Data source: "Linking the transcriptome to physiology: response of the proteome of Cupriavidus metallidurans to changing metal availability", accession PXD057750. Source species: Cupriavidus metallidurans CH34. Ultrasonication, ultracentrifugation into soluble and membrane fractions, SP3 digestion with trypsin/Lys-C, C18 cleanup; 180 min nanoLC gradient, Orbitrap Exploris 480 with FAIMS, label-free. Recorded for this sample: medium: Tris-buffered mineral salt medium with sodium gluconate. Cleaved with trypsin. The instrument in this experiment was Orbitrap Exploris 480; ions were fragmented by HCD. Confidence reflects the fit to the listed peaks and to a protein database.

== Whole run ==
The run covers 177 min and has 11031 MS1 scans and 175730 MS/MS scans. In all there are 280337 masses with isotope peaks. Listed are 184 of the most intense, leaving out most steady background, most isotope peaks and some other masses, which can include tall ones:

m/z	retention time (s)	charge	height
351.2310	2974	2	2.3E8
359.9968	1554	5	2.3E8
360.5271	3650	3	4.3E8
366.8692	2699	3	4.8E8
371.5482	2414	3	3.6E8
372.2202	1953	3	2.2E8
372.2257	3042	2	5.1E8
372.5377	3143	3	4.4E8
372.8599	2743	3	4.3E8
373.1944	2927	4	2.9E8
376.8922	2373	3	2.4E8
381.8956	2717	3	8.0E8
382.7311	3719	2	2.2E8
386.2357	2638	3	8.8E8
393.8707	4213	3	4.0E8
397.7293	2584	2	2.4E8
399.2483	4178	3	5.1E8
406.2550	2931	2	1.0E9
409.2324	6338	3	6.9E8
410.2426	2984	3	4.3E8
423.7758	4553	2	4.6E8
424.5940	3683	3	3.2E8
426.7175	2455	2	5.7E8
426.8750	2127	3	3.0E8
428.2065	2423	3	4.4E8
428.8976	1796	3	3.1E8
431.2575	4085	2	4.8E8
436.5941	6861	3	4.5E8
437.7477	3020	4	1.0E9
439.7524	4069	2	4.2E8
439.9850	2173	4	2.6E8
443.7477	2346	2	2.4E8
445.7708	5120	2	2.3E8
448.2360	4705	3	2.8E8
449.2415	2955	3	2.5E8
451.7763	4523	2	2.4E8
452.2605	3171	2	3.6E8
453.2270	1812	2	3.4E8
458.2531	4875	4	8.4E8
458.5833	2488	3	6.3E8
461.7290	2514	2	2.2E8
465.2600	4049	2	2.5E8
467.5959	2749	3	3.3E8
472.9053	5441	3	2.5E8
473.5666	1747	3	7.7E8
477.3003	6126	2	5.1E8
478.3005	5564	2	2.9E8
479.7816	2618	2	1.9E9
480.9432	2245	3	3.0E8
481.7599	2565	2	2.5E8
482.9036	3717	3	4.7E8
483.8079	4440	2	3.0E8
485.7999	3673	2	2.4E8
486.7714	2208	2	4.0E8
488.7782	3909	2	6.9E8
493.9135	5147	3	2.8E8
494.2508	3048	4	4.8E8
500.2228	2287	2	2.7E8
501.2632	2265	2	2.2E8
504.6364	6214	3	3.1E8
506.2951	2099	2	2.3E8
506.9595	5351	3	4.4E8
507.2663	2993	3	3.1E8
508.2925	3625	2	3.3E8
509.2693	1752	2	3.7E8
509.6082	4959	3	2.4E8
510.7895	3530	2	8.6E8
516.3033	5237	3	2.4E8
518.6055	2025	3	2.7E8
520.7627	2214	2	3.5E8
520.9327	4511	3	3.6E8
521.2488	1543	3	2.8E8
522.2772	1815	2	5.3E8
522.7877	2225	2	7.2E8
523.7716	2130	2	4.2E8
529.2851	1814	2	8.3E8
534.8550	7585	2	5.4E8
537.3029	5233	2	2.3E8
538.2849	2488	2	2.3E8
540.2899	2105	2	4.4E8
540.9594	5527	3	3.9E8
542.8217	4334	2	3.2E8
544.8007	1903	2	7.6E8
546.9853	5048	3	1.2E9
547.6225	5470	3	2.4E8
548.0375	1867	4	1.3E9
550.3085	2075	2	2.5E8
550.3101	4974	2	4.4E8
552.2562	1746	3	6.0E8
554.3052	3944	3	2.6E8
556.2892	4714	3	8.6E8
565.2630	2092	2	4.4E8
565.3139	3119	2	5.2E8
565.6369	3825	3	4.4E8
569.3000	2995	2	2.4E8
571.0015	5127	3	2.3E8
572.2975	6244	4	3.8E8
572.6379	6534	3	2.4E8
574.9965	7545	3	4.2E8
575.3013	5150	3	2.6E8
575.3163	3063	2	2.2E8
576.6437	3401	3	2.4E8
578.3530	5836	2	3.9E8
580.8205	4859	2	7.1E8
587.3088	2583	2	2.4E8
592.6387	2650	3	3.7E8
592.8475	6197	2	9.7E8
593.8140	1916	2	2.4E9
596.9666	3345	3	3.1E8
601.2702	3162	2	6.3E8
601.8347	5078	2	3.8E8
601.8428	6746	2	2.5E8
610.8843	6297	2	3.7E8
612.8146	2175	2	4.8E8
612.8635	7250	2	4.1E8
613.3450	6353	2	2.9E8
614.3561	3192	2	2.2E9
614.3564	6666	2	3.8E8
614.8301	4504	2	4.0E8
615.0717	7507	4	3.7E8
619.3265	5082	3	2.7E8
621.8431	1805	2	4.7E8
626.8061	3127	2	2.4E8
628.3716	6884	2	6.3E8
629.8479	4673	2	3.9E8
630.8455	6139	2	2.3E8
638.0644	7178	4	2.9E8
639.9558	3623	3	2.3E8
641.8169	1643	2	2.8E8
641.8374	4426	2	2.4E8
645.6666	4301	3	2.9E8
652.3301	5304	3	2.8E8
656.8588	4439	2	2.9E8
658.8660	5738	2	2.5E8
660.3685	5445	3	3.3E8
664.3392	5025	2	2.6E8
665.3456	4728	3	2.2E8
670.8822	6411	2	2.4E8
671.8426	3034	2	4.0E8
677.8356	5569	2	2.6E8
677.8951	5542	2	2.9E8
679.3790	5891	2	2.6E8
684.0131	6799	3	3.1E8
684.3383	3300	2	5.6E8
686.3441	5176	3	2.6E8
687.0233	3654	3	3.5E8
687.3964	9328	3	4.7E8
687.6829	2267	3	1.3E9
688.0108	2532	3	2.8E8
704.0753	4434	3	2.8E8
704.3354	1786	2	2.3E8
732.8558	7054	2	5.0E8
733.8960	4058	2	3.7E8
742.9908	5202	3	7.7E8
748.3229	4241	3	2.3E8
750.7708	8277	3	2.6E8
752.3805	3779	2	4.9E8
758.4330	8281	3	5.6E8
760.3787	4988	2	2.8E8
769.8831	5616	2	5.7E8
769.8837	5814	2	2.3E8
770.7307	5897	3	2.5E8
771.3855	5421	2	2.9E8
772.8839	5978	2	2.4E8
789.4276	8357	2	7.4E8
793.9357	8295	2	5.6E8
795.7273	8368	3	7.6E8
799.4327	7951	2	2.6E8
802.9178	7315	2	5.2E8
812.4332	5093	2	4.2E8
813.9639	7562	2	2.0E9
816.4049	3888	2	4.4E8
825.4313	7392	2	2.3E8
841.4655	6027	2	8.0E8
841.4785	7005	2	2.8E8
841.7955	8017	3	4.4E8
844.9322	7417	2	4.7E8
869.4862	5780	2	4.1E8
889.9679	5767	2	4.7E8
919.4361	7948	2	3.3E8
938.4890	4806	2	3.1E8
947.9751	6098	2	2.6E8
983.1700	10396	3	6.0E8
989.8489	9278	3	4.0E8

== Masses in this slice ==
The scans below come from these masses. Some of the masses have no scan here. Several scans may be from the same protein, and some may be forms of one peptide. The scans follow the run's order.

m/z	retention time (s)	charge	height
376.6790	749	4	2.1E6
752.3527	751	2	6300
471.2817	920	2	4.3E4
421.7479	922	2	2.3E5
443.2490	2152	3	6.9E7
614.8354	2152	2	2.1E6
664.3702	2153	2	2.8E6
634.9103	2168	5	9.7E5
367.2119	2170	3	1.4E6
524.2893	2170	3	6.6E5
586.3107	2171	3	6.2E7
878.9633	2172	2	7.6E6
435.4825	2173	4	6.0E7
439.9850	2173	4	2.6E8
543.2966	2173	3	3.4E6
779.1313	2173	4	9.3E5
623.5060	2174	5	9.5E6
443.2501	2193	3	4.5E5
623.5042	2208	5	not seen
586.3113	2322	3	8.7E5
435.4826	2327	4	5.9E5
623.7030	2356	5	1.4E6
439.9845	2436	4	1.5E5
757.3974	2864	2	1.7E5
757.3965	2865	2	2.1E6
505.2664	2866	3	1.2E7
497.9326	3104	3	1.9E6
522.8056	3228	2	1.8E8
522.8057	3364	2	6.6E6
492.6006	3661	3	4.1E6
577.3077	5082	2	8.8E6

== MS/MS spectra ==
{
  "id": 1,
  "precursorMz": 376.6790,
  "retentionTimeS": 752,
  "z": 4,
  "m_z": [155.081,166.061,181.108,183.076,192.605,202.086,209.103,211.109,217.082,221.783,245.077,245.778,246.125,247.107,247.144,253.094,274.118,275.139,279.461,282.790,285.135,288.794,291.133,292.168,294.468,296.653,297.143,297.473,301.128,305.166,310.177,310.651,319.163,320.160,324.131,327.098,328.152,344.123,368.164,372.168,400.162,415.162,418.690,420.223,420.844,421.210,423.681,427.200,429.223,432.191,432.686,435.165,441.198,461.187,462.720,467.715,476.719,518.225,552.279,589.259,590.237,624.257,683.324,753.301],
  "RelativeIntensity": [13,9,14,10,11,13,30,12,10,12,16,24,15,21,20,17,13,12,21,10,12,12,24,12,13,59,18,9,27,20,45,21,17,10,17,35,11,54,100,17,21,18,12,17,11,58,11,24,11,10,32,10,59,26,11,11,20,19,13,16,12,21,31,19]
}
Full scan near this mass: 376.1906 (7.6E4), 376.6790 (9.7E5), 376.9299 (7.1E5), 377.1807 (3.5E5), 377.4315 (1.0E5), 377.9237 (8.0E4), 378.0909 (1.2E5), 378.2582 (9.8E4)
Assigned peaks: 310.177 [y2+]; 552.279 [y4+]; 292.168 [b2+]; 429.223 [b3+]; 319.163 [b5++]; 441.198 [b7++]; 294.468 [b7+++]; 476.719 [b8++]; 420.223 [y3-H2O+]; 421.210 [y3-NH3+]; 211.109 [y3-NH3++]; 275.139 [b2-NH3+]; 310.651 [b5-NH3++]; 368.164 [b6-NH3++]; 432.191 [b7-H2O++]; 432.686 [b7-NH3++]; 467.715 [b8-H2O++]; 589.259 [b10-NH3++]; 324.131 [int(AHD)]; 372.168 [int(YHA)]; 461.187 [int(HAHD)]
Interpretation: KYHAHDEANQYK (confidence 0.98)

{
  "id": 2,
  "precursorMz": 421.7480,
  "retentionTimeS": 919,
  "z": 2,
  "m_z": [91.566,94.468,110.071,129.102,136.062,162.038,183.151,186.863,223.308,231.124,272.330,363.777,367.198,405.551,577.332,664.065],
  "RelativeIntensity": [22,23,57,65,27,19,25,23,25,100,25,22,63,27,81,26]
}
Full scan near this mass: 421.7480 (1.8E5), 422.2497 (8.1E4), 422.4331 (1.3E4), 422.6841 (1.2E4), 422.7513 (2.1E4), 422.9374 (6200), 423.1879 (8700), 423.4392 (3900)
Assigned peaks: 367.198 [y3+]; 577.332 [y5+]; 129.102 [y1-H2O+]; 110.071 [immonium H]
Interpretation: KHPLYGK (confidence 0.30)

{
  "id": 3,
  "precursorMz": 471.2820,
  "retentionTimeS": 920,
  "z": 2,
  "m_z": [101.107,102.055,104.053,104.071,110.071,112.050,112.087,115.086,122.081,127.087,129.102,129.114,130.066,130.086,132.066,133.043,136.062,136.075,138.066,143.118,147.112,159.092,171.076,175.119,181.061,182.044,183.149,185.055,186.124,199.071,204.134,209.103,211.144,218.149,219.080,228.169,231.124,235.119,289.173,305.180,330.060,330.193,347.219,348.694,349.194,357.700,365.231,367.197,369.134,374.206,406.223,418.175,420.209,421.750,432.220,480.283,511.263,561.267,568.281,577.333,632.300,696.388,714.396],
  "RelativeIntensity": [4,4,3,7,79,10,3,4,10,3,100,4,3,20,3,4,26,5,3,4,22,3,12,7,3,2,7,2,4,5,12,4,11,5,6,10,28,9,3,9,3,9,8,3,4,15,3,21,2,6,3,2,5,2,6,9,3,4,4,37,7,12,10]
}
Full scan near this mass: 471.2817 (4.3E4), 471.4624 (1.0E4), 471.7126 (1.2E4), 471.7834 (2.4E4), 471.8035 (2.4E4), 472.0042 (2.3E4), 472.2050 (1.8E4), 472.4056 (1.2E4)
Assigned peaks: 147.112 [y1+]; 204.134 [y2+]; 367.197 [y3+]; 480.283 [y4+]; 577.333 [y5+]; 289.173 [y5++]; 714.396 [y6+]; 357.700 [y6++]; 421.750 [y7++]; 228.169 [b2+]; 365.231 [b3+]; 129.102 [y1-H2O+]; 130.086 [y1-NH3+]; 186.124 [y2-H2O+]; 349.194 [y6-NH3++]; 211.144 [b2-NH3+]; 347.219 [b3-H2O+]; 235.119 [int(HP)]; 374.206 [int(PLY)]; 511.263 [int(HPLY)]; 101.107 [immonium K]; 110.071 [immonium H]; 136.075 [immonium Y]
Interpretation: VKHPLYGK (confidence 0.99)

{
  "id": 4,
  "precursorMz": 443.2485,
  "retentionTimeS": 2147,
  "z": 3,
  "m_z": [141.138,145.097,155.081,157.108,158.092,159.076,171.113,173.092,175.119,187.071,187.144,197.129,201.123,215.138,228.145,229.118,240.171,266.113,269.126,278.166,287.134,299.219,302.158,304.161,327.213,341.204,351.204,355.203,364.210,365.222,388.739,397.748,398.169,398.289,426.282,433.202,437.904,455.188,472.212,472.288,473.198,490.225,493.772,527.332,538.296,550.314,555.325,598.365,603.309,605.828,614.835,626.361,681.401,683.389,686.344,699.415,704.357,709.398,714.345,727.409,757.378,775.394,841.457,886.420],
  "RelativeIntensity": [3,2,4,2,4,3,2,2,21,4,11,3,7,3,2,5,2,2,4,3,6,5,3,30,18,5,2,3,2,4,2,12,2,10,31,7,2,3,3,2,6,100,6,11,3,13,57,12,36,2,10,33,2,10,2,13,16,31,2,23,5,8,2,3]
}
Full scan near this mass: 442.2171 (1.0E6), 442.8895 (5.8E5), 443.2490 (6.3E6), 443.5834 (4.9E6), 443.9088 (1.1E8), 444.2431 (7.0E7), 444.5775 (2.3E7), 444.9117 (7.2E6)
Assigned peaks: 175.119 [y1+]; 472.288 [y4+]; 365.222 [y6++]; 493.772 [y8++]; 550.314 [y9++]; 614.835 [y10++]; 229.118 [b2+]; 157.108 [y1-H2O+]; 158.092 [y1-NH3+]; 841.457 [y7-NH3+]; 605.828 [y10-H2O++]; 201.123 [a2+]
Interpretation: VEIQETRPLSR (confidence 0.90)
Further peaks fit a co-eluting peptide: RAVVEATLGEER (3+, m/z 443.91): 228.145 [b2+]; 304.161 [y2+]; 327.213 [b3+]; 426.282 [b4+]; 433.202 [y3+]; 490.225 [y4+]; 555.325 [b5+]; 603.309 [y5+]; 626.361 [b6+]; 704.357 [y6+]; 727.409 [b7+]; 775.394 [y7+]

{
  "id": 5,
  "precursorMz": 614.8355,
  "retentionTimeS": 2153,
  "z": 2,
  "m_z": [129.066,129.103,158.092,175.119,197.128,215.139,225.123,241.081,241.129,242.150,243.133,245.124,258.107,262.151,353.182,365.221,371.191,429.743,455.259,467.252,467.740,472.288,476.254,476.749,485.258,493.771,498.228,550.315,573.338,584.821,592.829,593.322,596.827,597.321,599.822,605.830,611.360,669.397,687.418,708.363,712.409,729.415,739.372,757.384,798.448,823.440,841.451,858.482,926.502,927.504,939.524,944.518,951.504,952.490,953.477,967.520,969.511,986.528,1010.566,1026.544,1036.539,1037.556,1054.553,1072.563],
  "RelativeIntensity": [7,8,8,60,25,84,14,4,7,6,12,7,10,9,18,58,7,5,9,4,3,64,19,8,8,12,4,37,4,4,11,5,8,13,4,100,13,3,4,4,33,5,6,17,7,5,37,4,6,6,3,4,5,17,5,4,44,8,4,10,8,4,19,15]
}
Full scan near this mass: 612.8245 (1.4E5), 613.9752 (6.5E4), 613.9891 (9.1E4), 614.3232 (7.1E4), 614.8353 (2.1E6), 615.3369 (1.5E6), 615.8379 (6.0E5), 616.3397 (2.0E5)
Against scan 4, this peptide measures about 99.07 Da lighter. The two peak together, so the shorter may have broken off the longer in the ion source. Shared peaks include that scan's y1+, y4+, y6++, y8++ and y9++.
Assigned peaks: 175.119 [y1+]; 262.151 [y2+]; 472.288 [y4+]; 365.221 [y6++]; 858.482 [y7+]; 429.743 [y7++]; 986.528 [y8+]; 493.771 [y8++]; 550.315 [y9++]; 243.133 [b2+]; 371.191 [b3+]; 757.384 [b6+]; 967.520 [b8+]; 1054.553 [b9+]; 158.092 [y1-NH3+]; 245.124 [y2-NH3+]; 455.259 [y4-NH3+]; 611.360 [y5-NH3+]; 712.409 [y6-NH3+]; 841.451 [y7-NH3+]; 969.511 [y8-NH3+]; 485.258 [y8-NH3++]; 225.123 [b2-H2O+]; 353.182 [b3-H2O+]; 739.372 [b6-H2O+]; 1036.539 [b9-H2O+]; 215.139 [a2+]; 939.524 [a8+]; 605.830 [prec-H2O++]; 242.150 [int(IQ)]; 258.107 [int(QE)]
Interpretation: EIQETRPLSR (confidence 0.99)

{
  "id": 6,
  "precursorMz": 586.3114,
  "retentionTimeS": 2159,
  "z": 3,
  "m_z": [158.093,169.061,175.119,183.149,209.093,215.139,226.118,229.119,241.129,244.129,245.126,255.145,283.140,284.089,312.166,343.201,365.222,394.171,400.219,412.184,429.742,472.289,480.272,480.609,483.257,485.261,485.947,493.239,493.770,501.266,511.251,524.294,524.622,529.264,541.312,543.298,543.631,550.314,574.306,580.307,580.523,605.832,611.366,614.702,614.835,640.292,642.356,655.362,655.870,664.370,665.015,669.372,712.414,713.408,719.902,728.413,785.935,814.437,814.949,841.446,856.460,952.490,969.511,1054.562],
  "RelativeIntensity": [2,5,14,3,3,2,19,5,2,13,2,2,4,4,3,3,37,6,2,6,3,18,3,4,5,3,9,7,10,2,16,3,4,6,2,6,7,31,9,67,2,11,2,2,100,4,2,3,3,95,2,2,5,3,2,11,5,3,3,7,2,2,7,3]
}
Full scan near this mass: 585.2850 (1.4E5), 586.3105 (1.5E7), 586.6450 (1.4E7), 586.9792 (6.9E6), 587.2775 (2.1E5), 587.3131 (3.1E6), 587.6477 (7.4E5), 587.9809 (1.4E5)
Relative to scan 4, the neutral mass is about 429.19 Da heavier. Recurring here: scan 4's y1+, y4+, y6++, y8++, y9++ and y10++.
Assigned peaks: 175.119 [y1+]; 472.289 [y4+]; 365.222 [y6++]; 429.742 [y7++]; 493.770 [y8++]; 550.314 [y9++]; 614.835 [y10++]; 664.370 [y11++]; 728.413 [y12++]; 485.947 [y12+++]; 785.935 [y13++]; 814.437 [y14++]; 543.298 [y14+++]; 529.264 [b5+]; 158.093 [y1-NH3+]; 245.126 [y2-NH3+]; 611.366 [y5-NH3+]; 712.414 [y6-NH3+]; 841.446 [y7-NH3+]; 969.511 [y8-NH3+]; 485.261 [y8-NH3++]; 541.312 [y9-H2O++]; 605.832 [y10-H2O++]; 655.362 [y11-H2O++]; 719.902 [y12-NH3++]; 169.061 [b2-H2O+]; 284.089 [b3-H2O+]; 412.184 [b4-H2O+]; 511.251 [b5-H2O+]; 640.292 [b6-H2O+]; 501.266 [a5+]; 580.307 [prec-H2O+++]; 229.119 [int(VE)]; 244.129 [int(DK)]; 400.219 [int(GDKV)]; 543.631 [y14+++ iso1]
Interpretation: EGDKVEIQETRPLSR (confidence 0.99)

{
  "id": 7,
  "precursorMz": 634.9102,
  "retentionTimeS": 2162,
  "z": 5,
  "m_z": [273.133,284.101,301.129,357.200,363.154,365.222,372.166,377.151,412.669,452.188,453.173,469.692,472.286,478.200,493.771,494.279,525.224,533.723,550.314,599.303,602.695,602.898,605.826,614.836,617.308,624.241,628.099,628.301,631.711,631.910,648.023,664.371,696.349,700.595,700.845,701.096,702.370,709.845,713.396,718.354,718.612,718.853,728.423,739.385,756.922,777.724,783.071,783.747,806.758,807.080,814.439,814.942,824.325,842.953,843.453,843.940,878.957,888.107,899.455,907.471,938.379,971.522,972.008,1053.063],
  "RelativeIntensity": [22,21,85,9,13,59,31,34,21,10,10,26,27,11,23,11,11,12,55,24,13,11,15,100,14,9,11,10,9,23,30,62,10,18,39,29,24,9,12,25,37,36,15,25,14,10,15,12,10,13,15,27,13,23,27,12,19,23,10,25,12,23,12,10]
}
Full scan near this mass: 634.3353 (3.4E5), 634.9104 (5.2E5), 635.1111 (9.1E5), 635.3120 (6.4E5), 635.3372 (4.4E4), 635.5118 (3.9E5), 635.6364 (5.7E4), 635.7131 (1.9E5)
Relative to scan 6, this peptide measures about 1413.60 Da heavier. Recurring here: that scan's y4+, y6++, y8++, y9++, y10++ and y11++.
Assigned peaks: 472.286 [y4+]; 365.222 [y6++]; 493.771 [y8++]; 550.314 [y9++]; 614.836 [y10++]; 664.371 [y11++]; 756.922 [y12++]; 814.439 [y13++]; 842.953 [y14++]; 907.471 [y15++]; 971.522 [y16++]; 648.023 [y16+++]; 1053.063 [y17++]; 702.370 [y17+++]; 783.071 [y19+++]; 806.758 [y20+++]; 888.107 [y22+++]; 301.129 [b2+]; 372.166 [b3+]; 377.151 [b6++]; 824.325 [b7+]; 412.669 [b7++]; 938.379 [b8+]; 469.692 [b8++]; 533.723 [b9++]; 605.826 [y10-H2O++]; 273.133 [a2+]; 453.173 [int(AHDE)]; 814.942 [y13++ iso1]; 843.453 [y14++ iso1]
Interpretation: YHAHDEANQYKEGDK(cam)VEIQETRPLSR (confidence 0.65) or YHAHDEANQYK(cam)EGDKVEIQETRPLSR (confidence 0.05)

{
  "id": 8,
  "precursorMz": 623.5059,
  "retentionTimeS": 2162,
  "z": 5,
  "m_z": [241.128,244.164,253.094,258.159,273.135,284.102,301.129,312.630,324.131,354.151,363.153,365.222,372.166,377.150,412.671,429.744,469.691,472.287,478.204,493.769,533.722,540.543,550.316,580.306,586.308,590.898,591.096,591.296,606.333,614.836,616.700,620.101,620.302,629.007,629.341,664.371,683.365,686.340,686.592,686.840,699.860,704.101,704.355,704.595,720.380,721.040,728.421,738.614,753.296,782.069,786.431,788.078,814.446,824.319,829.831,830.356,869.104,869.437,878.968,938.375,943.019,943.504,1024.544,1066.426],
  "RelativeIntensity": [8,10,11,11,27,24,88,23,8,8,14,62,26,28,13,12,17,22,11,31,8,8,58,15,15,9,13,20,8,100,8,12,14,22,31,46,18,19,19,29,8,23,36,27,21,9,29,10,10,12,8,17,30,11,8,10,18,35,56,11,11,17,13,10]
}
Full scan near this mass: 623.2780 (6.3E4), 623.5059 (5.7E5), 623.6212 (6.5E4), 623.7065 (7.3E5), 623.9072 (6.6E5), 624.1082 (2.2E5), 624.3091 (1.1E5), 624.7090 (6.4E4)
Against scan 6, the neutral mass is about 1356.58 Da heavier. Recurring here: scan 6's y6++, y7++, y8++, y9++, y10++, y11++, y12++ and y14++.
Assigned peaks: 472.287 [y4+]; 365.222 [y6++]; 429.744 [y7++]; 493.769 [y8++]; 550.316 [y9++]; 614.836 [y10++]; 664.371 [y11++]; 728.421 [y12++]; 814.446 [y14++]; 878.968 [y15++]; 586.308 [y15+++]; 943.019 [y16++]; 629.007 [y16+++]; 1024.544 [y17++]; 683.365 [y17+++]; 869.104 [y22+++]; 590.898 [y25^5]; 301.129 [b2+]; 372.166 [b3+]; 312.630 [b5++]; 753.296 [b6+]; 377.150 [b6++]; 824.319 [b7+]; 412.671 [b7++]; 938.375 [b8+]; 469.691 [b8++]; 1066.426 [b9+]; 533.722 [b9++]; 606.333 [y10-NH3++]; 354.151 [b3-H2O+]; 273.135 [a2+]; 620.101 [prec-NH3^5]; 253.094 [int(HD)]; 324.131 [int(AHD)]; 591.096 [y25^5 iso1]; 591.296 [y25^5 iso2]; 620.302 [prec-NH3^5 iso1]; 629.341 [y16+++ iso1]; 869.437 [y22+++ iso1]
Interpretation: YHAHDEANQYKEGDKVEIQETRPLSR (confidence 0.99)

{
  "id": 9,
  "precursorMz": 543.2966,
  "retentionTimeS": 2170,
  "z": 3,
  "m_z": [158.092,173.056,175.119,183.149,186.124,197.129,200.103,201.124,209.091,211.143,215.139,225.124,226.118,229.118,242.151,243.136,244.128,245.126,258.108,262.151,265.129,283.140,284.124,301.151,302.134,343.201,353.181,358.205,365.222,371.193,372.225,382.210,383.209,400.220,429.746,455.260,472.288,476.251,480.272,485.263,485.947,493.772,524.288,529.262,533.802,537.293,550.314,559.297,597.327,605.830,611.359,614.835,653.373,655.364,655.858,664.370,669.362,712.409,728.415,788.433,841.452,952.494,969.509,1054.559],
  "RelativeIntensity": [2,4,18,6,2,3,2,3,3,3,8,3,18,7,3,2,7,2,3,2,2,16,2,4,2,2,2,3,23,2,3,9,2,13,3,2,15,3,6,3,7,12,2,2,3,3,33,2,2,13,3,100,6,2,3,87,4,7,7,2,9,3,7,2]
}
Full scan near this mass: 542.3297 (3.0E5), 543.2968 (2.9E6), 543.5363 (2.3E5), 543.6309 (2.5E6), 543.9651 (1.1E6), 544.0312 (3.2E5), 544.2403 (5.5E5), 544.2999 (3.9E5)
Compared with scan 6, this peptide measures about 129.04 Da lighter. Recurring here: that scan's y6++, y7++, y8++, y9++, y10++, y11++, y12++ and y12+++. Shifted by that mass: scan 6's b5+ to 400.220 (b4+ here).
Assigned peaks: 175.119 [y1+]; 262.151 [y2+]; 472.288 [y4+]; 365.222 [y6++]; 429.746 [y7++]; 493.772 [y8++]; 550.314 [y9++]; 614.835 [y10++]; 664.370 [y11++]; 728.415 [y12++]; 485.947 [y12+++]; 524.288 [y13+++]; 173.056 [b2+]; 301.151 [b3+]; 400.220 [b4+]; 529.262 [b5+]; 158.092 [y1-NH3+]; 245.126 [y2-NH3+]; 358.205 [y3-NH3+]; 455.260 [y4-NH3+]; 611.359 [y5-NH3+]; 712.409 [y6-NH3+]; 841.452 [y7-NH3+]; 969.509 [y8-NH3+]; 485.263 [y8-NH3++]; 605.830 [y10-H2O++]; 655.364 [y11-H2O++]; 655.858 [y11-NH3++]; 283.140 [b3-H2O+]; 284.124 [b3-NH3+]; 382.210 [b4-H2O+]; 372.225 [a4+]; 537.293 [prec-H2O+++]; 183.149 [int(PL-CO)]; 201.124 [int(LS)]; 211.143 [int(PL)]; 215.139 [int(EI-CO)]; 225.124 [int(EI-H2O)]; 229.118 [int(VE)]; 242.151 [int(IQ)]; 243.136 [int(EI)]; 244.128 [int(DK)]; 258.108 [int(QE)]; 353.181 [int(EIQ-H2O)]; 371.193 [int(EIQ)]
Interpretation: GDKVEIQETRPLSR (confidence 0.99)

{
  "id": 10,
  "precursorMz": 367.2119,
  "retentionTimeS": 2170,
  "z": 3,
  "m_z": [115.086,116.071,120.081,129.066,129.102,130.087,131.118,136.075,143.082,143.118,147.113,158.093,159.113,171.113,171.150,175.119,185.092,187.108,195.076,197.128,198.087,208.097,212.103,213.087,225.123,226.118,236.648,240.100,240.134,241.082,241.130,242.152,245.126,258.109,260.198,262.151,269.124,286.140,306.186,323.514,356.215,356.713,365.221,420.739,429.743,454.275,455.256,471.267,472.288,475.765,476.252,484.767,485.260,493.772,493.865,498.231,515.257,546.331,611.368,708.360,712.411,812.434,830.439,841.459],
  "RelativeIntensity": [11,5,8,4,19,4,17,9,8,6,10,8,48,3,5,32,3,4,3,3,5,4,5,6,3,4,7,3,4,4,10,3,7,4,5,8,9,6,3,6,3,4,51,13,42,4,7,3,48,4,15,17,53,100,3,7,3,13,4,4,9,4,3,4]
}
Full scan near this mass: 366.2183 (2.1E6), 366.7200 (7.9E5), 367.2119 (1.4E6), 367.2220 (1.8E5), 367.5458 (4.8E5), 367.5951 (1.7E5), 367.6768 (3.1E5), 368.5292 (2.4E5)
Relative to scan 5, the neutral mass is about 129.04 Da lighter. Shared peaks include scan 5's y1+, y2+, y4+, y6++, y7++ and y8++. Shifted by that mass: scan 5's b3+ to 242.152 (b2+ here).
Assigned peaks: 175.119 [y1+]; 262.151 [y2+]; 472.288 [y4+]; 236.648 [y4++]; 365.221 [y6++]; 429.743 [y7++]; 493.772 [y8++]; 242.152 [b2+]; 158.093 [y1-NH3+]; 245.126 [y2-NH3+]; 454.275 [y4-H2O+]; 455.256 [y4-NH3+]; 611.368 [y5-NH3+]; 306.186 [y5-NH3++]; 712.411 [y6-NH3+]; 356.215 [y6-H2O++]; 841.459 [y7-NH3+]; 420.739 [y7-H2O++]; 484.767 [y8-H2O++]; 485.260 [y8-NH3++]; 225.123 [b2-NH3+]; 240.100 [int(QE-H2O)]; 258.109 [int(QE)]; 515.257 [int(QETR)]
Interpretation: IQETRPLSR (confidence 0.99)

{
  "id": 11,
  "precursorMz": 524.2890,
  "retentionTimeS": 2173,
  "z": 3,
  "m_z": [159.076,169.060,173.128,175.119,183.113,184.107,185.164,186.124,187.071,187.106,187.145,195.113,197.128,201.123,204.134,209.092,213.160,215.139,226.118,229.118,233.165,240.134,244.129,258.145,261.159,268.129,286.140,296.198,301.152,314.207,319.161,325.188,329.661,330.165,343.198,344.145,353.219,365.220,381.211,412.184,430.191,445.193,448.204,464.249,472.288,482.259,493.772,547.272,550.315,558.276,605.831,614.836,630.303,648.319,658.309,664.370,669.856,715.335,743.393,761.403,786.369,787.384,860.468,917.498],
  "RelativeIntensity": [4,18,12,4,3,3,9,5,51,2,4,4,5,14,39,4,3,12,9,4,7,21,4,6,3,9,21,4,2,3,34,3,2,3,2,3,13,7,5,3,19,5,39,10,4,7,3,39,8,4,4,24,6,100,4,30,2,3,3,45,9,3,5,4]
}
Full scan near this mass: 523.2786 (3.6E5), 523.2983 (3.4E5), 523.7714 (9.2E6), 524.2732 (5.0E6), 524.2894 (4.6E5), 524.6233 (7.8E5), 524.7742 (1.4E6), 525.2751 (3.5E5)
Compared with scan 9, this peptide measures about 57.02 Da lighter. Shared peaks include scan 9's y1+, y4+, y6++, y8++, y9++, y10++ and y11++. Shifted by that mass: scan 9's b3+ to 244.129 (b2+ here), b4+ to 343.198 (b3+ here).
Assigned peaks: 175.119 [y1+]; 472.288 [y4+]; 365.220 [y6++]; 493.772 [y8++]; 550.315 [y9++]; 614.836 [y10++]; 664.370 [y11++]; 244.129 [b2+]; 343.198 [b3+]; 605.831 [y10-H2O++]; 226.118 [b2-H2O+]; 325.188 [b3-H2O+]
Interpretation: DKVEIQETRPLSR (confidence 0.90)

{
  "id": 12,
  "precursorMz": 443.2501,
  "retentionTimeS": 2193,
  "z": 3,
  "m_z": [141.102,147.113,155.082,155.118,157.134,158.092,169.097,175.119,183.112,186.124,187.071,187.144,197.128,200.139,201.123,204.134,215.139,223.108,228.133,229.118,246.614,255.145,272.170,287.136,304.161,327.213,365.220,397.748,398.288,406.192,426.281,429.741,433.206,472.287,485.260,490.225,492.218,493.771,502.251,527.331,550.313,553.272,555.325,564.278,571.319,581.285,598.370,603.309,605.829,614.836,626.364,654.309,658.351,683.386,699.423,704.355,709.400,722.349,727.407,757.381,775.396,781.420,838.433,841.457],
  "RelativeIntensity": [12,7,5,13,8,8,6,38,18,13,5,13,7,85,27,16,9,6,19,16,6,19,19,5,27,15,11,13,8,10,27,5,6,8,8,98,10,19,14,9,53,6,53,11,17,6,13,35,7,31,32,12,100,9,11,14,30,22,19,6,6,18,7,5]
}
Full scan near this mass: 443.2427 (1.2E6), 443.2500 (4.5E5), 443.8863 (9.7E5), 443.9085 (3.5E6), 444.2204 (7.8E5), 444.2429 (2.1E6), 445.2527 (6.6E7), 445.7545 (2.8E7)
The same precursor as scan 4. The peaks in common include scan 4's b2+, y1+, y4+, y6++, y8++, y9++ and y10++.
Assigned peaks: 175.119 [y1+]; 472.287 [y4+]; 365.220 [y6++]; 429.741 [y7++]; 493.771 [y8++]; 550.313 [y9++]; 614.836 [y10++]; 229.118 [b2+]; 158.092 [y1-NH3+]; 228.133 [y4-NH3++]; 841.457 [y7-NH3+]; 485.260 [y8-NH3++]; 605.829 [y10-H2O++]; 838.433 [b7-H2O+]; 201.123 [a2+]
Interpretation: VEIQETRPLSR (confidence 0.99)
Further peaks fit a co-eluting peptide: RAVVEATLGEER (3+, m/z 443.91): 304.161 [y2+]; 327.213 [b3+]; 426.281 [b4+]; 433.206 [y3+]; 490.225 [y4+]; 555.325 [b5+]; 603.309 [y5+]; 626.364 [b6+]; 704.355 [y6+]; 727.407 [b7+]; 775.396 [y7+]

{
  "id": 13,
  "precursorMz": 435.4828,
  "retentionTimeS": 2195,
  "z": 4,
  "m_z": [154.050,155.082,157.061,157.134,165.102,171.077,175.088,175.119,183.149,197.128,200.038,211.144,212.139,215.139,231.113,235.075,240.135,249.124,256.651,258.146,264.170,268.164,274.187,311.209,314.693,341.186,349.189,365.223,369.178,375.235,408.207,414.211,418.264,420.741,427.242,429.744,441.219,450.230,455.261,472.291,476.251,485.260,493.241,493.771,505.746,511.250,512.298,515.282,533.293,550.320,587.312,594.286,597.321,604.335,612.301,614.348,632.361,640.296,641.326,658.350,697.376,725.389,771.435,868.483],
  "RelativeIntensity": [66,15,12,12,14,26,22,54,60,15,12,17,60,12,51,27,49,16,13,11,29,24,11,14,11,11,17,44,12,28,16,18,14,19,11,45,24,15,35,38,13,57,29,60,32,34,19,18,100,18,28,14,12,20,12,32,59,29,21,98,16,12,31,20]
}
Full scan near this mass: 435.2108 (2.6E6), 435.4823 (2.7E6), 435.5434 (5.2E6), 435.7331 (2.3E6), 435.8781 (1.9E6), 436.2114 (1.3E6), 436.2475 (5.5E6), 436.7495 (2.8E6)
Against scan 6, the neutral mass is about 18.01 Da lighter. Shared peaks include that scan's y1+, y4+, y6++, y7++, y8++ and y9++. Shifted by that mass: that scan's b5+ to 511.250.
Assigned peaks: 175.119 [y1+]; 375.235 [y3+]; 472.291 [y4+]; 314.693 [y5++]; 365.223 [y6++]; 429.744 [y7++]; 493.771 [y8++]; 550.320 [y9++]; 511.250 [b5+]; 640.296 [b6+]; 441.219 [b8++]; 505.746 [b9++]; 455.261 [y4-NH3+]; 420.741 [y7-H2O++]; 485.260 [y8-NH3++]; 493.241 [b5-H2O+]; 612.301 [a6+]
Interpretation: (pyro)-EGDKVEIQETRPLSR (confidence 0.70)

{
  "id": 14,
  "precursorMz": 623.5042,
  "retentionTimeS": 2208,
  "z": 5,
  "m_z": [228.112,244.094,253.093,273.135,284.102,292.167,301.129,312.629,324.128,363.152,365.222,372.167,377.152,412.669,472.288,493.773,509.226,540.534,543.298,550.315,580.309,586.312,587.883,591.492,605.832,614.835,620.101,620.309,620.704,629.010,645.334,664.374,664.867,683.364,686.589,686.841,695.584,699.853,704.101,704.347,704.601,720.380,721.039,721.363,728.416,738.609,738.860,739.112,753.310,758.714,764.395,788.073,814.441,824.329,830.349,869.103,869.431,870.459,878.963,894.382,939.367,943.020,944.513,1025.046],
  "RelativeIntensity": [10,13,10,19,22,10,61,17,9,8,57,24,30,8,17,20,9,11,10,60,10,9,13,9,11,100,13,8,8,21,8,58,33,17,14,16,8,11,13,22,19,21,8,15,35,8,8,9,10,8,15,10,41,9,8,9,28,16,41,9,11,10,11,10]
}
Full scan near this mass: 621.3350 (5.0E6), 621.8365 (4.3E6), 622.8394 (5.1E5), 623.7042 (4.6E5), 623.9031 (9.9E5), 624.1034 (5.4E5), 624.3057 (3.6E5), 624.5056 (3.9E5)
Same precursor as scan 8. Recurring here: scan 8's y12++, y14++, y15++, y15+++, y16++, y16+++, y17+++ and y22+++.
Assigned peaks: 472.288 [y4+]; 365.222 [y6++]; 493.773 [y8++]; 550.315 [y9++]; 614.835 [y10++]; 664.374 [y11++]; 728.416 [y12++]; 814.441 [y14++]; 543.298 [y14+++]; 878.963 [y15++]; 586.312 [y15+++]; 943.020 [y16++]; 629.010 [y16+++]; 683.364 [y17+++]; 869.103 [y22+++]; 301.129 [b2+]; 372.167 [b3+]; 509.226 [b4+]; 312.629 [b5++]; 377.152 [b6++]; 824.329 [b7+]; 412.669 [b7++]; 605.832 [y10-H2O++]; 870.459 [y15-NH3++]; 273.135 [a2+]; 620.101 [prec-NH3^5]; 253.093 [int(HD)]; 292.167 [int(YK)]; 324.128 [int(AHD)]
Interpretation: YHAHDEANQYKEGDKVEIQETRPLSR (confidence 0.99)

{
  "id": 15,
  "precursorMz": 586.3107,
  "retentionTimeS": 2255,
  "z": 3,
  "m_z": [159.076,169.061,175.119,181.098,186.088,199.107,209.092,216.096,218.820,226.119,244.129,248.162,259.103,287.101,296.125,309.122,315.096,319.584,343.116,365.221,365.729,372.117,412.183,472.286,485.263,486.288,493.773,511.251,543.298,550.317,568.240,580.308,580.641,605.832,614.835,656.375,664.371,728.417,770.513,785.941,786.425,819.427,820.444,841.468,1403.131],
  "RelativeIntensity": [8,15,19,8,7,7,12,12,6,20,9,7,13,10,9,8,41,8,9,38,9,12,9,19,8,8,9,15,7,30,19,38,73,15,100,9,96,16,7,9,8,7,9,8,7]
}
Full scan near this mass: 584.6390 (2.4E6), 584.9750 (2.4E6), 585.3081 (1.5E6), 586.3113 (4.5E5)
Same precursor as scan 6, but 2 min later. Recurring here: scan 6's y6++, y8++, y9++, y10++, y11++, y12++, y13++ and y14+++.
Assigned peaks: 175.119 [y1+]; 472.286 [y4+]; 365.221 [y6++]; 493.773 [y8++]; 550.317 [y9++]; 614.835 [y10++]; 664.371 [y11++]; 728.417 [y12++]; 785.941 [y13++]; 543.298 [y14+++]; 485.263 [y8-NH3++]; 605.832 [y10-H2O++]; 169.061 [b2-H2O+]; 412.183 [b4-H2O+]; 511.251 [b5-H2O+]; 159.076 [a2+]; 580.308 [prec-H2O+++]; 580.641 [prec-NH3+++]; 244.129 [int(DK)]
Interpretation: EGDKVEIQETRPLSR (confidence 0.99)

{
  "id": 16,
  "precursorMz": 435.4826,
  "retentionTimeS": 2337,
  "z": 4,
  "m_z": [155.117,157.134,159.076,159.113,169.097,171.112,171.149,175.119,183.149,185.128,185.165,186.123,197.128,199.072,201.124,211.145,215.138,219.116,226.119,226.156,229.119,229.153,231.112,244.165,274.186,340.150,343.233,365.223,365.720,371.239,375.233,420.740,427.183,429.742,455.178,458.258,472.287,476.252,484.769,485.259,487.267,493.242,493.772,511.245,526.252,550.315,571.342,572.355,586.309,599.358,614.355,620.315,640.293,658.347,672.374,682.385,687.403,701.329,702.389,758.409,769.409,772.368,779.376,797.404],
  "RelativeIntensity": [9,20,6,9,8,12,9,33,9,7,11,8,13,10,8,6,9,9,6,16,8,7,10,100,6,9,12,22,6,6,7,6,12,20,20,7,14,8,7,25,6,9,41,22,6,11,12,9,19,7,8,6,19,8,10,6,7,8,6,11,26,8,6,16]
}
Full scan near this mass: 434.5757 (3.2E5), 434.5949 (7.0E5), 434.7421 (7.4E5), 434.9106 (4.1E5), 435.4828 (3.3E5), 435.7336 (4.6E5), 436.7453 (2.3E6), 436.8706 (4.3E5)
Against scan 15, the neutral mass is about 18.01 Da lighter. Recurring here: that scan's y1+, y4+, y6++, y8++ and y9++.
Assigned peaks: 175.119 [y1+]; 375.233 [y3+]; 472.287 [y4+]; 365.223 [y6++]; 429.742 [y7++]; 493.772 [y8++]; 550.315 [y9++]; 511.245 [b5+]; 640.293 [b6+]; 420.740 [y7-H2O++]; 484.769 [y8-H2O++]; 485.259 [y8-NH3++]; 493.242 [b5-H2O+]
Interpretation: (pyro)-EGDKVEIQETRPLSR (confidence 0.70)

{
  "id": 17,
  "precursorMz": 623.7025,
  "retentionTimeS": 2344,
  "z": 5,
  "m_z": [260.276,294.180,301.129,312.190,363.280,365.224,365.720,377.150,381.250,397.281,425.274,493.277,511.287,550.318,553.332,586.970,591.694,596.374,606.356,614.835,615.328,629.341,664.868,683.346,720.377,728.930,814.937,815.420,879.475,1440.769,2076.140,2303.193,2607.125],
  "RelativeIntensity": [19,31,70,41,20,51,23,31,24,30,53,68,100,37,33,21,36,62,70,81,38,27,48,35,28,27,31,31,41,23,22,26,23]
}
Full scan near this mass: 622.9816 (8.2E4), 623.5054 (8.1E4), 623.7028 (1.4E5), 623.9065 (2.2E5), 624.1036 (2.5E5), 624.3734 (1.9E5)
Assigned peaks: 365.224 [y6++]; 615.328 [y10++]; 664.868 [y11++]; 814.937 [y14++]; 629.341 [y16+++]; 301.129 [b2+]; 377.150 [b6++]
Interpretation: YHAHDEANQYKEGDKVEIQ(deam)ETRPLSR (confidence 0.40) or YHAHDEAN(deam)QYKEGDKVEIQETRPLSR (confidence 0.05)

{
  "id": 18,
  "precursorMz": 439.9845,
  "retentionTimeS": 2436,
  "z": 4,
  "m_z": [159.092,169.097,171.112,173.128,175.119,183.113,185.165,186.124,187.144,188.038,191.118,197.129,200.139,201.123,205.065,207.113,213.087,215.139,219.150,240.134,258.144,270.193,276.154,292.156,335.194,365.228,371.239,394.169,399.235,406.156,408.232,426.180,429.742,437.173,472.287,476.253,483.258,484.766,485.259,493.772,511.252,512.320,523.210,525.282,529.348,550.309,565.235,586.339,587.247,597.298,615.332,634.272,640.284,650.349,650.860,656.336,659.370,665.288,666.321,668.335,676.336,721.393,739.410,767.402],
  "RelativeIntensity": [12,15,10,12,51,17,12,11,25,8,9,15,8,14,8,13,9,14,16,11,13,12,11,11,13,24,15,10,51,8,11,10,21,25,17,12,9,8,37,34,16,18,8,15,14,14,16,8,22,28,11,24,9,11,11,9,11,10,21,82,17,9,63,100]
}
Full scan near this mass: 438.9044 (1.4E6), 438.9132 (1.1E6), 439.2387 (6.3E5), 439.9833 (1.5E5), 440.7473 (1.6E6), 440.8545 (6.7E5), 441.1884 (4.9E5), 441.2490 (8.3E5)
Same neutral mass as scan 15, at another charge, but 3 min later. The peaks in common include scan 15's y1+, y4+, y8++ and y9++.
Assigned peaks: 175.119 [y1+]; 472.287 [y4+]; 429.742 [y7++]; 493.772 [y8++]; 550.309 [y9++]; 484.766 [y8-H2O++]; 485.259 [y8-NH3++]; 511.252 [b5-H2O+]
Interpretation: EGDKVEIQETRPLSR (confidence 0.90)

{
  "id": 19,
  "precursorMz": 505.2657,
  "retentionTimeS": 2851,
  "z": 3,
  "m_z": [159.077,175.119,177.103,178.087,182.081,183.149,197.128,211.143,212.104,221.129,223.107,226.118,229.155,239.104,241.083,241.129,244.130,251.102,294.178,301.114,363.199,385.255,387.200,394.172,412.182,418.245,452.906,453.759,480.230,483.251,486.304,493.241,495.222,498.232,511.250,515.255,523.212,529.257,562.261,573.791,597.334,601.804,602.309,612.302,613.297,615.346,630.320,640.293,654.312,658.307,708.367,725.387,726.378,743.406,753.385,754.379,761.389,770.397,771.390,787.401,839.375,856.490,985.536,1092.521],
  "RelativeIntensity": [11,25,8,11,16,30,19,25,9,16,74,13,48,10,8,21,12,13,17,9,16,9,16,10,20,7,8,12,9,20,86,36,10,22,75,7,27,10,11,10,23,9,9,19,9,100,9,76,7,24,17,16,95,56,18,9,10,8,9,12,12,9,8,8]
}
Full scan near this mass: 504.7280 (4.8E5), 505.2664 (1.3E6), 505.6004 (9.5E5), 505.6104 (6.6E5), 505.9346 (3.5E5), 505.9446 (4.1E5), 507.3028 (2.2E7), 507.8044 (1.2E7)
Assigned peaks: 229.155 [y2+]; 385.255 [y3+]; 486.304 [y4+]; 615.346 [y5+]; 743.406 [y6+]; 856.490 [y7+]; 985.536 [y8+]; 529.257 [b5+]; 658.307 [b6+]; 771.390 [b7+]; 211.143 [y2-H2O+]; 597.334 [y5-H2O+]; 725.387 [y6-H2O+]; 726.378 [y6-NH3+]; 363.199 [y6-H2O++]; 412.182 [b4-H2O+]; 511.250 [b5-H2O+]; 640.293 [b6-H2O+]; 753.385 [b7-H2O+]; 159.077 [a2+]; 244.130 [int(DK)]; 387.200 [int(ETR)]; 515.255 [int(QETR)]
Interpretation: EGDKVEIQETRPL (confidence 0.99)

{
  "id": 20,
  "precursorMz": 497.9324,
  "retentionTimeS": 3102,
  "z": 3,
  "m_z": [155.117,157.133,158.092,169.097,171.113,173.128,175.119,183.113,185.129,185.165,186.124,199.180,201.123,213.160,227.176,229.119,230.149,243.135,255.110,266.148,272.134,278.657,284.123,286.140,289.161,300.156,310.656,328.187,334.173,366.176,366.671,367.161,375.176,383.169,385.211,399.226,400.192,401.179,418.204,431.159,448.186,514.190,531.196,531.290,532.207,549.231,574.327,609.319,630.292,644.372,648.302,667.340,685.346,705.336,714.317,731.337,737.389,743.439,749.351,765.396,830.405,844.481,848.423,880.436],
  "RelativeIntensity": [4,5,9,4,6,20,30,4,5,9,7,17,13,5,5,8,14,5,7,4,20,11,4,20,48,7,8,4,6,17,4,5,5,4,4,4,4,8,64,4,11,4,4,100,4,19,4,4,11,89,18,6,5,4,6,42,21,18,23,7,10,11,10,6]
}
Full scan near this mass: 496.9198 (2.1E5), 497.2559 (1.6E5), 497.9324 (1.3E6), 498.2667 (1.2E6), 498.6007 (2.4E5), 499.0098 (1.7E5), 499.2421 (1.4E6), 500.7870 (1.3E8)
Assigned peaks: 175.119 [y1+]; 289.161 [y2+]; 418.204 [y3+]; 531.290 [y4+]; 266.148 [y4++]; 644.372 [y5+]; 743.439 [y6+]; 844.481 [y7+]; 448.186 [b3+]; 549.231 [b4+]; 648.302 [b5+]; 749.351 [b6+]; 375.176 [b6++]; 848.423 [b7+]; 158.092 [y1-NH3+]; 272.134 [y2-NH3+]; 400.192 [y3-H2O+]; 401.179 [y3-NH3+]; 431.159 [b3-NH3+]; 532.207 [b4-NH3+]; 630.292 [b5-H2O+]; 685.346 [b6-CH4SO+]; 731.337 [b6-H2O+]; 366.176 [b6-H2O++]; 830.405 [b7-H2O+]; 173.128 [int(TV-CO)]; 183.113 [int(TV-H2O)]; 185.165 [int(VL-CO)]; 199.180 [int(LI-CO)]; 201.123 [int(TV)]; 213.160 [int(VL)]; 227.176 [int(LI)]; 230.149 [int(KT)]; 243.135 [int(IE)]
Interpretation: (cam)-M(ox)DKTVTVLIENR (confidence 0.40) or M(ox)DK(cam)TVTVLIENR (confidence 0.35)

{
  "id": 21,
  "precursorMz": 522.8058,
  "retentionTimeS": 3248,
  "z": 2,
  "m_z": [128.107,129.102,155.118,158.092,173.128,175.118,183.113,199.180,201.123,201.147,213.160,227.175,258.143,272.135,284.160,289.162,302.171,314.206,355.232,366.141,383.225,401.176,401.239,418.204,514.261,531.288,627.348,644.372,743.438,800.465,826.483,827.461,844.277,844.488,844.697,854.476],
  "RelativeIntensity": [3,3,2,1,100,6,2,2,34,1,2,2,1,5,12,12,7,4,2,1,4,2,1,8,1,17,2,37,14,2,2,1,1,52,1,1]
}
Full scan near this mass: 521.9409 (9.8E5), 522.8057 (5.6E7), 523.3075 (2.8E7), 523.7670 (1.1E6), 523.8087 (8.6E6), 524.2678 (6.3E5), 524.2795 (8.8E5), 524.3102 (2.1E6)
Assigned peaks: 175.118 [y1+]; 289.162 [y2+]; 418.204 [y3+]; 531.288 [y4+]; 644.372 [y5+]; 743.438 [y6+]; 844.488 [y7+]; 201.123 [b2+]; 302.171 [b3+]; 401.239 [b4+]; 158.092 [y1-NH3+]; 272.135 [y2-NH3+]; 401.176 [y3-NH3+]; 514.261 [y4-NH3+]; 627.348 [y5-NH3+]; 826.483 [y7-H2O+]; 827.461 [y7-NH3+]; 183.113 [b2-H2O+]; 284.160 [b3-H2O+]; 383.225 [b4-H2O+]; 173.128 [a2+]; 199.180 [int(LI-CO)]; 213.160 [int(VL)]; 227.175 [int(LI)]; 314.206 [int(TVL)]
Interpretation: TVTVLIENR (confidence 0.99)

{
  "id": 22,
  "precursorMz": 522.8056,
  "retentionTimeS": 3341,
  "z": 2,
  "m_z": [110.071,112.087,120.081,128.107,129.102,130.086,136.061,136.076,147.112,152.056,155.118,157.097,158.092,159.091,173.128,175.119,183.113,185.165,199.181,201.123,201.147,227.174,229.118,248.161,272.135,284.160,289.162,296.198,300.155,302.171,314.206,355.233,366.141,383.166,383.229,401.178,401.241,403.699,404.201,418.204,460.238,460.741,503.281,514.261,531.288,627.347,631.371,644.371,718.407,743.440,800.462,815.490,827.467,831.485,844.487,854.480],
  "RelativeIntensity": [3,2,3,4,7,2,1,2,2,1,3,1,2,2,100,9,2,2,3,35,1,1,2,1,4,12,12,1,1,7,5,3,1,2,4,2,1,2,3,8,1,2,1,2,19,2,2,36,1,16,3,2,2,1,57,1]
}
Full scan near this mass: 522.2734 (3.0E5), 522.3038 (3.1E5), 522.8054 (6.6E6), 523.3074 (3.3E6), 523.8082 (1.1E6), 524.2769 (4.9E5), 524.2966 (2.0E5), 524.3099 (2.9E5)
The same precursor as scan 21, but 2 min later. Shared peaks include that scan's b4+, y1+, y2+, y3+, y4+, y5+, y6+ and y7+.
Assigned peaks: 175.119 [y1+]; 289.162 [y2+]; 418.204 [y3+]; 531.288 [y4+]; 644.371 [y5+]; 743.440 [y6+]; 844.487 [y7+]; 201.123 [b2+]; 302.171 [b3+]; 401.241 [b4+]; 158.092 [y1-NH3+]; 272.135 [y2-NH3+]; 401.178 [y3-NH3+]; 514.261 [y4-NH3+]; 627.347 [y5-NH3+]; 827.467 [y7-NH3+]; 183.113 [b2-H2O+]; 284.160 [b3-H2O+]; 383.229 [b4-H2O+]; 173.128 [a2+]; 199.181 [int(LI-CO)]; 227.174 [int(LI)]; 296.198 [int(TVL-H2O)]; 314.206 [int(TVL)]; 112.087 [immonium R-NH3]
Interpretation: TVTVLIENR (confidence 0.99)

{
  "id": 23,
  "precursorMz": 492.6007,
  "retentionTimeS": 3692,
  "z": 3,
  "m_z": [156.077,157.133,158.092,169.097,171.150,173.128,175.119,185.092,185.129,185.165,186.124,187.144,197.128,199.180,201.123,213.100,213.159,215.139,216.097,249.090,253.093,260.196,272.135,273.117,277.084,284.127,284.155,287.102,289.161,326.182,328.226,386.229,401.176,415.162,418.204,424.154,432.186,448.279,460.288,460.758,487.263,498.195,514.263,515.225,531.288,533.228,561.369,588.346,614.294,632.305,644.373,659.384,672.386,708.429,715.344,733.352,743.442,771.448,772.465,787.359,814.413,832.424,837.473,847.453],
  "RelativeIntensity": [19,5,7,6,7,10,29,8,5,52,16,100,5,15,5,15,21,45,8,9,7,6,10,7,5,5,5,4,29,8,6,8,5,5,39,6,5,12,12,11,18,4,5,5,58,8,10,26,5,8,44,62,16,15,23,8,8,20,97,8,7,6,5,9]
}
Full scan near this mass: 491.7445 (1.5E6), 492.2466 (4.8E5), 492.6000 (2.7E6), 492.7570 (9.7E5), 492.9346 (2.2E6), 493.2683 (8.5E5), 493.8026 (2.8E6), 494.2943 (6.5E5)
Compared with scan 21, this peptide measures about 431.18 Da heavier. Recurring here: that scan's y1+, y2+, y3+, y4+, y5+ and y6+. Shifted by that mass: that scan's b2+ to 632.305 (b5+ here), b3+ to 733.352 (b6+ here), b4+ to 832.424 (b7+ here).
Assigned peaks: 175.119 [y1+]; 289.161 [y2+]; 418.204 [y3+]; 531.288 [y4+]; 644.373 [y5+]; 743.442 [y6+]; 432.186 [b3+]; 632.305 [b5+]; 733.352 [b6+]; 832.424 [b7+]; 158.092 [y1-NH3+]; 272.135 [y2-NH3+]; 401.176 [y3-NH3+]; 514.263 [y4-NH3+]; 415.162 [b3-NH3+]; 515.225 [b4-H2O+]; 614.294 [b5-H2O+]; 715.344 [b6-H2O+]; 814.413 [b7-H2O+]
Interpretation: MDK(cam)TVTVLIENR (confidence 0.55) or (cam)-MDKTVTVLIENR (confidence 0.15)

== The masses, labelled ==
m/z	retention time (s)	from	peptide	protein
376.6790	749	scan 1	KYHAHDEANQYK	rpsQ
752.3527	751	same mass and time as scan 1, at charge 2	KYHAHDEANQYK	rpsQ
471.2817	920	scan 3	VKHPLYGK	rpsQ
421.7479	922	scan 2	KHPLYGK (only a guess)	rpsQ, if the peptide is right
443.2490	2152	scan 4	VEIQETRPLSR	rpsQ
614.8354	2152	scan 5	EIQETRPLSR	rpsQ
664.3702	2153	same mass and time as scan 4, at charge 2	VEIQETRPLSR	rpsQ
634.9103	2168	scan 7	YHAHDEANQYKEGDK(cam)VEIQETRPLSR (uncertain)	rpsQ, if the peptide is right
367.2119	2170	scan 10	IQETRPLSR	rpsQ
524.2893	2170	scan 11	DKVEIQETRPLSR	rpsQ
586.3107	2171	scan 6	EGDKVEIQETRPLSR	rpsQ
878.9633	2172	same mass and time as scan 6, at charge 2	EGDKVEIQETRPLSR	rpsQ
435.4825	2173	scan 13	(pyro)-EGDKVEIQETRPLSR (uncertain)	rpsQ, if the peptide is right
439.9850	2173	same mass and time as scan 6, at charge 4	EGDKVEIQETRPLSR	rpsQ
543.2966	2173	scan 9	GDKVEIQETRPLSR	rpsQ
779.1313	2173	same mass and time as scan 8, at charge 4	YHAHDEANQYKEGDKVEIQETRPLSR	rpsQ
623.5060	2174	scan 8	YHAHDEANQYKEGDKVEIQETRPLSR	rpsQ
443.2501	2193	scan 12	VEIQETRPLSR	rpsQ
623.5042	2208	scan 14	YHAHDEANQYKEGDKVEIQETRPLSR	rpsQ
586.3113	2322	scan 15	EGDKVEIQETRPLSR	rpsQ
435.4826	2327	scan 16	(pyro)-EGDKVEIQETRPLSR (uncertain)	rpsQ, if the peptide is right
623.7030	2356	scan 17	YHAHDEANQYKEGDKVEIQ(deam)ETRPLSR (only a guess)	rpsQ, if the peptide is right
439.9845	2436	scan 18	EGDKVEIQETRPLSR	rpsQ
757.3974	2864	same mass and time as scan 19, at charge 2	EGDKVEIQETRPL	rpsQ
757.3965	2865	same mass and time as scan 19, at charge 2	EGDKVEIQETRPL	rpsQ
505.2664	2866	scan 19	EGDKVEIQETRPL	rpsQ
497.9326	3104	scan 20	(cam)-M(ox)DKTVTVLIENR (only a guess)	rpsQ, if the peptide is right
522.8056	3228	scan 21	TVTVLIENR	rpsQ
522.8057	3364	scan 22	TVTVLIENR	rpsQ
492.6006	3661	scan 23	MDK(cam)TVTVLIENR (uncertain)	rpsQ, if the peptide is right
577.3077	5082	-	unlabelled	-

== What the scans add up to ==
- Scans 1, 3, 4, 5, 6, 8, 9, 10, 11, 12, 14, 15, 18, 19, 21 and 22: 11 peptides of Small ribosomal subunit protein uS17 (rpsQ, Q1LI46). These scans cover residues 27-43 and 50-76 of its 92 residues. Scans 2, 7, 13, 16, 17, 20 and 23 may belong here too.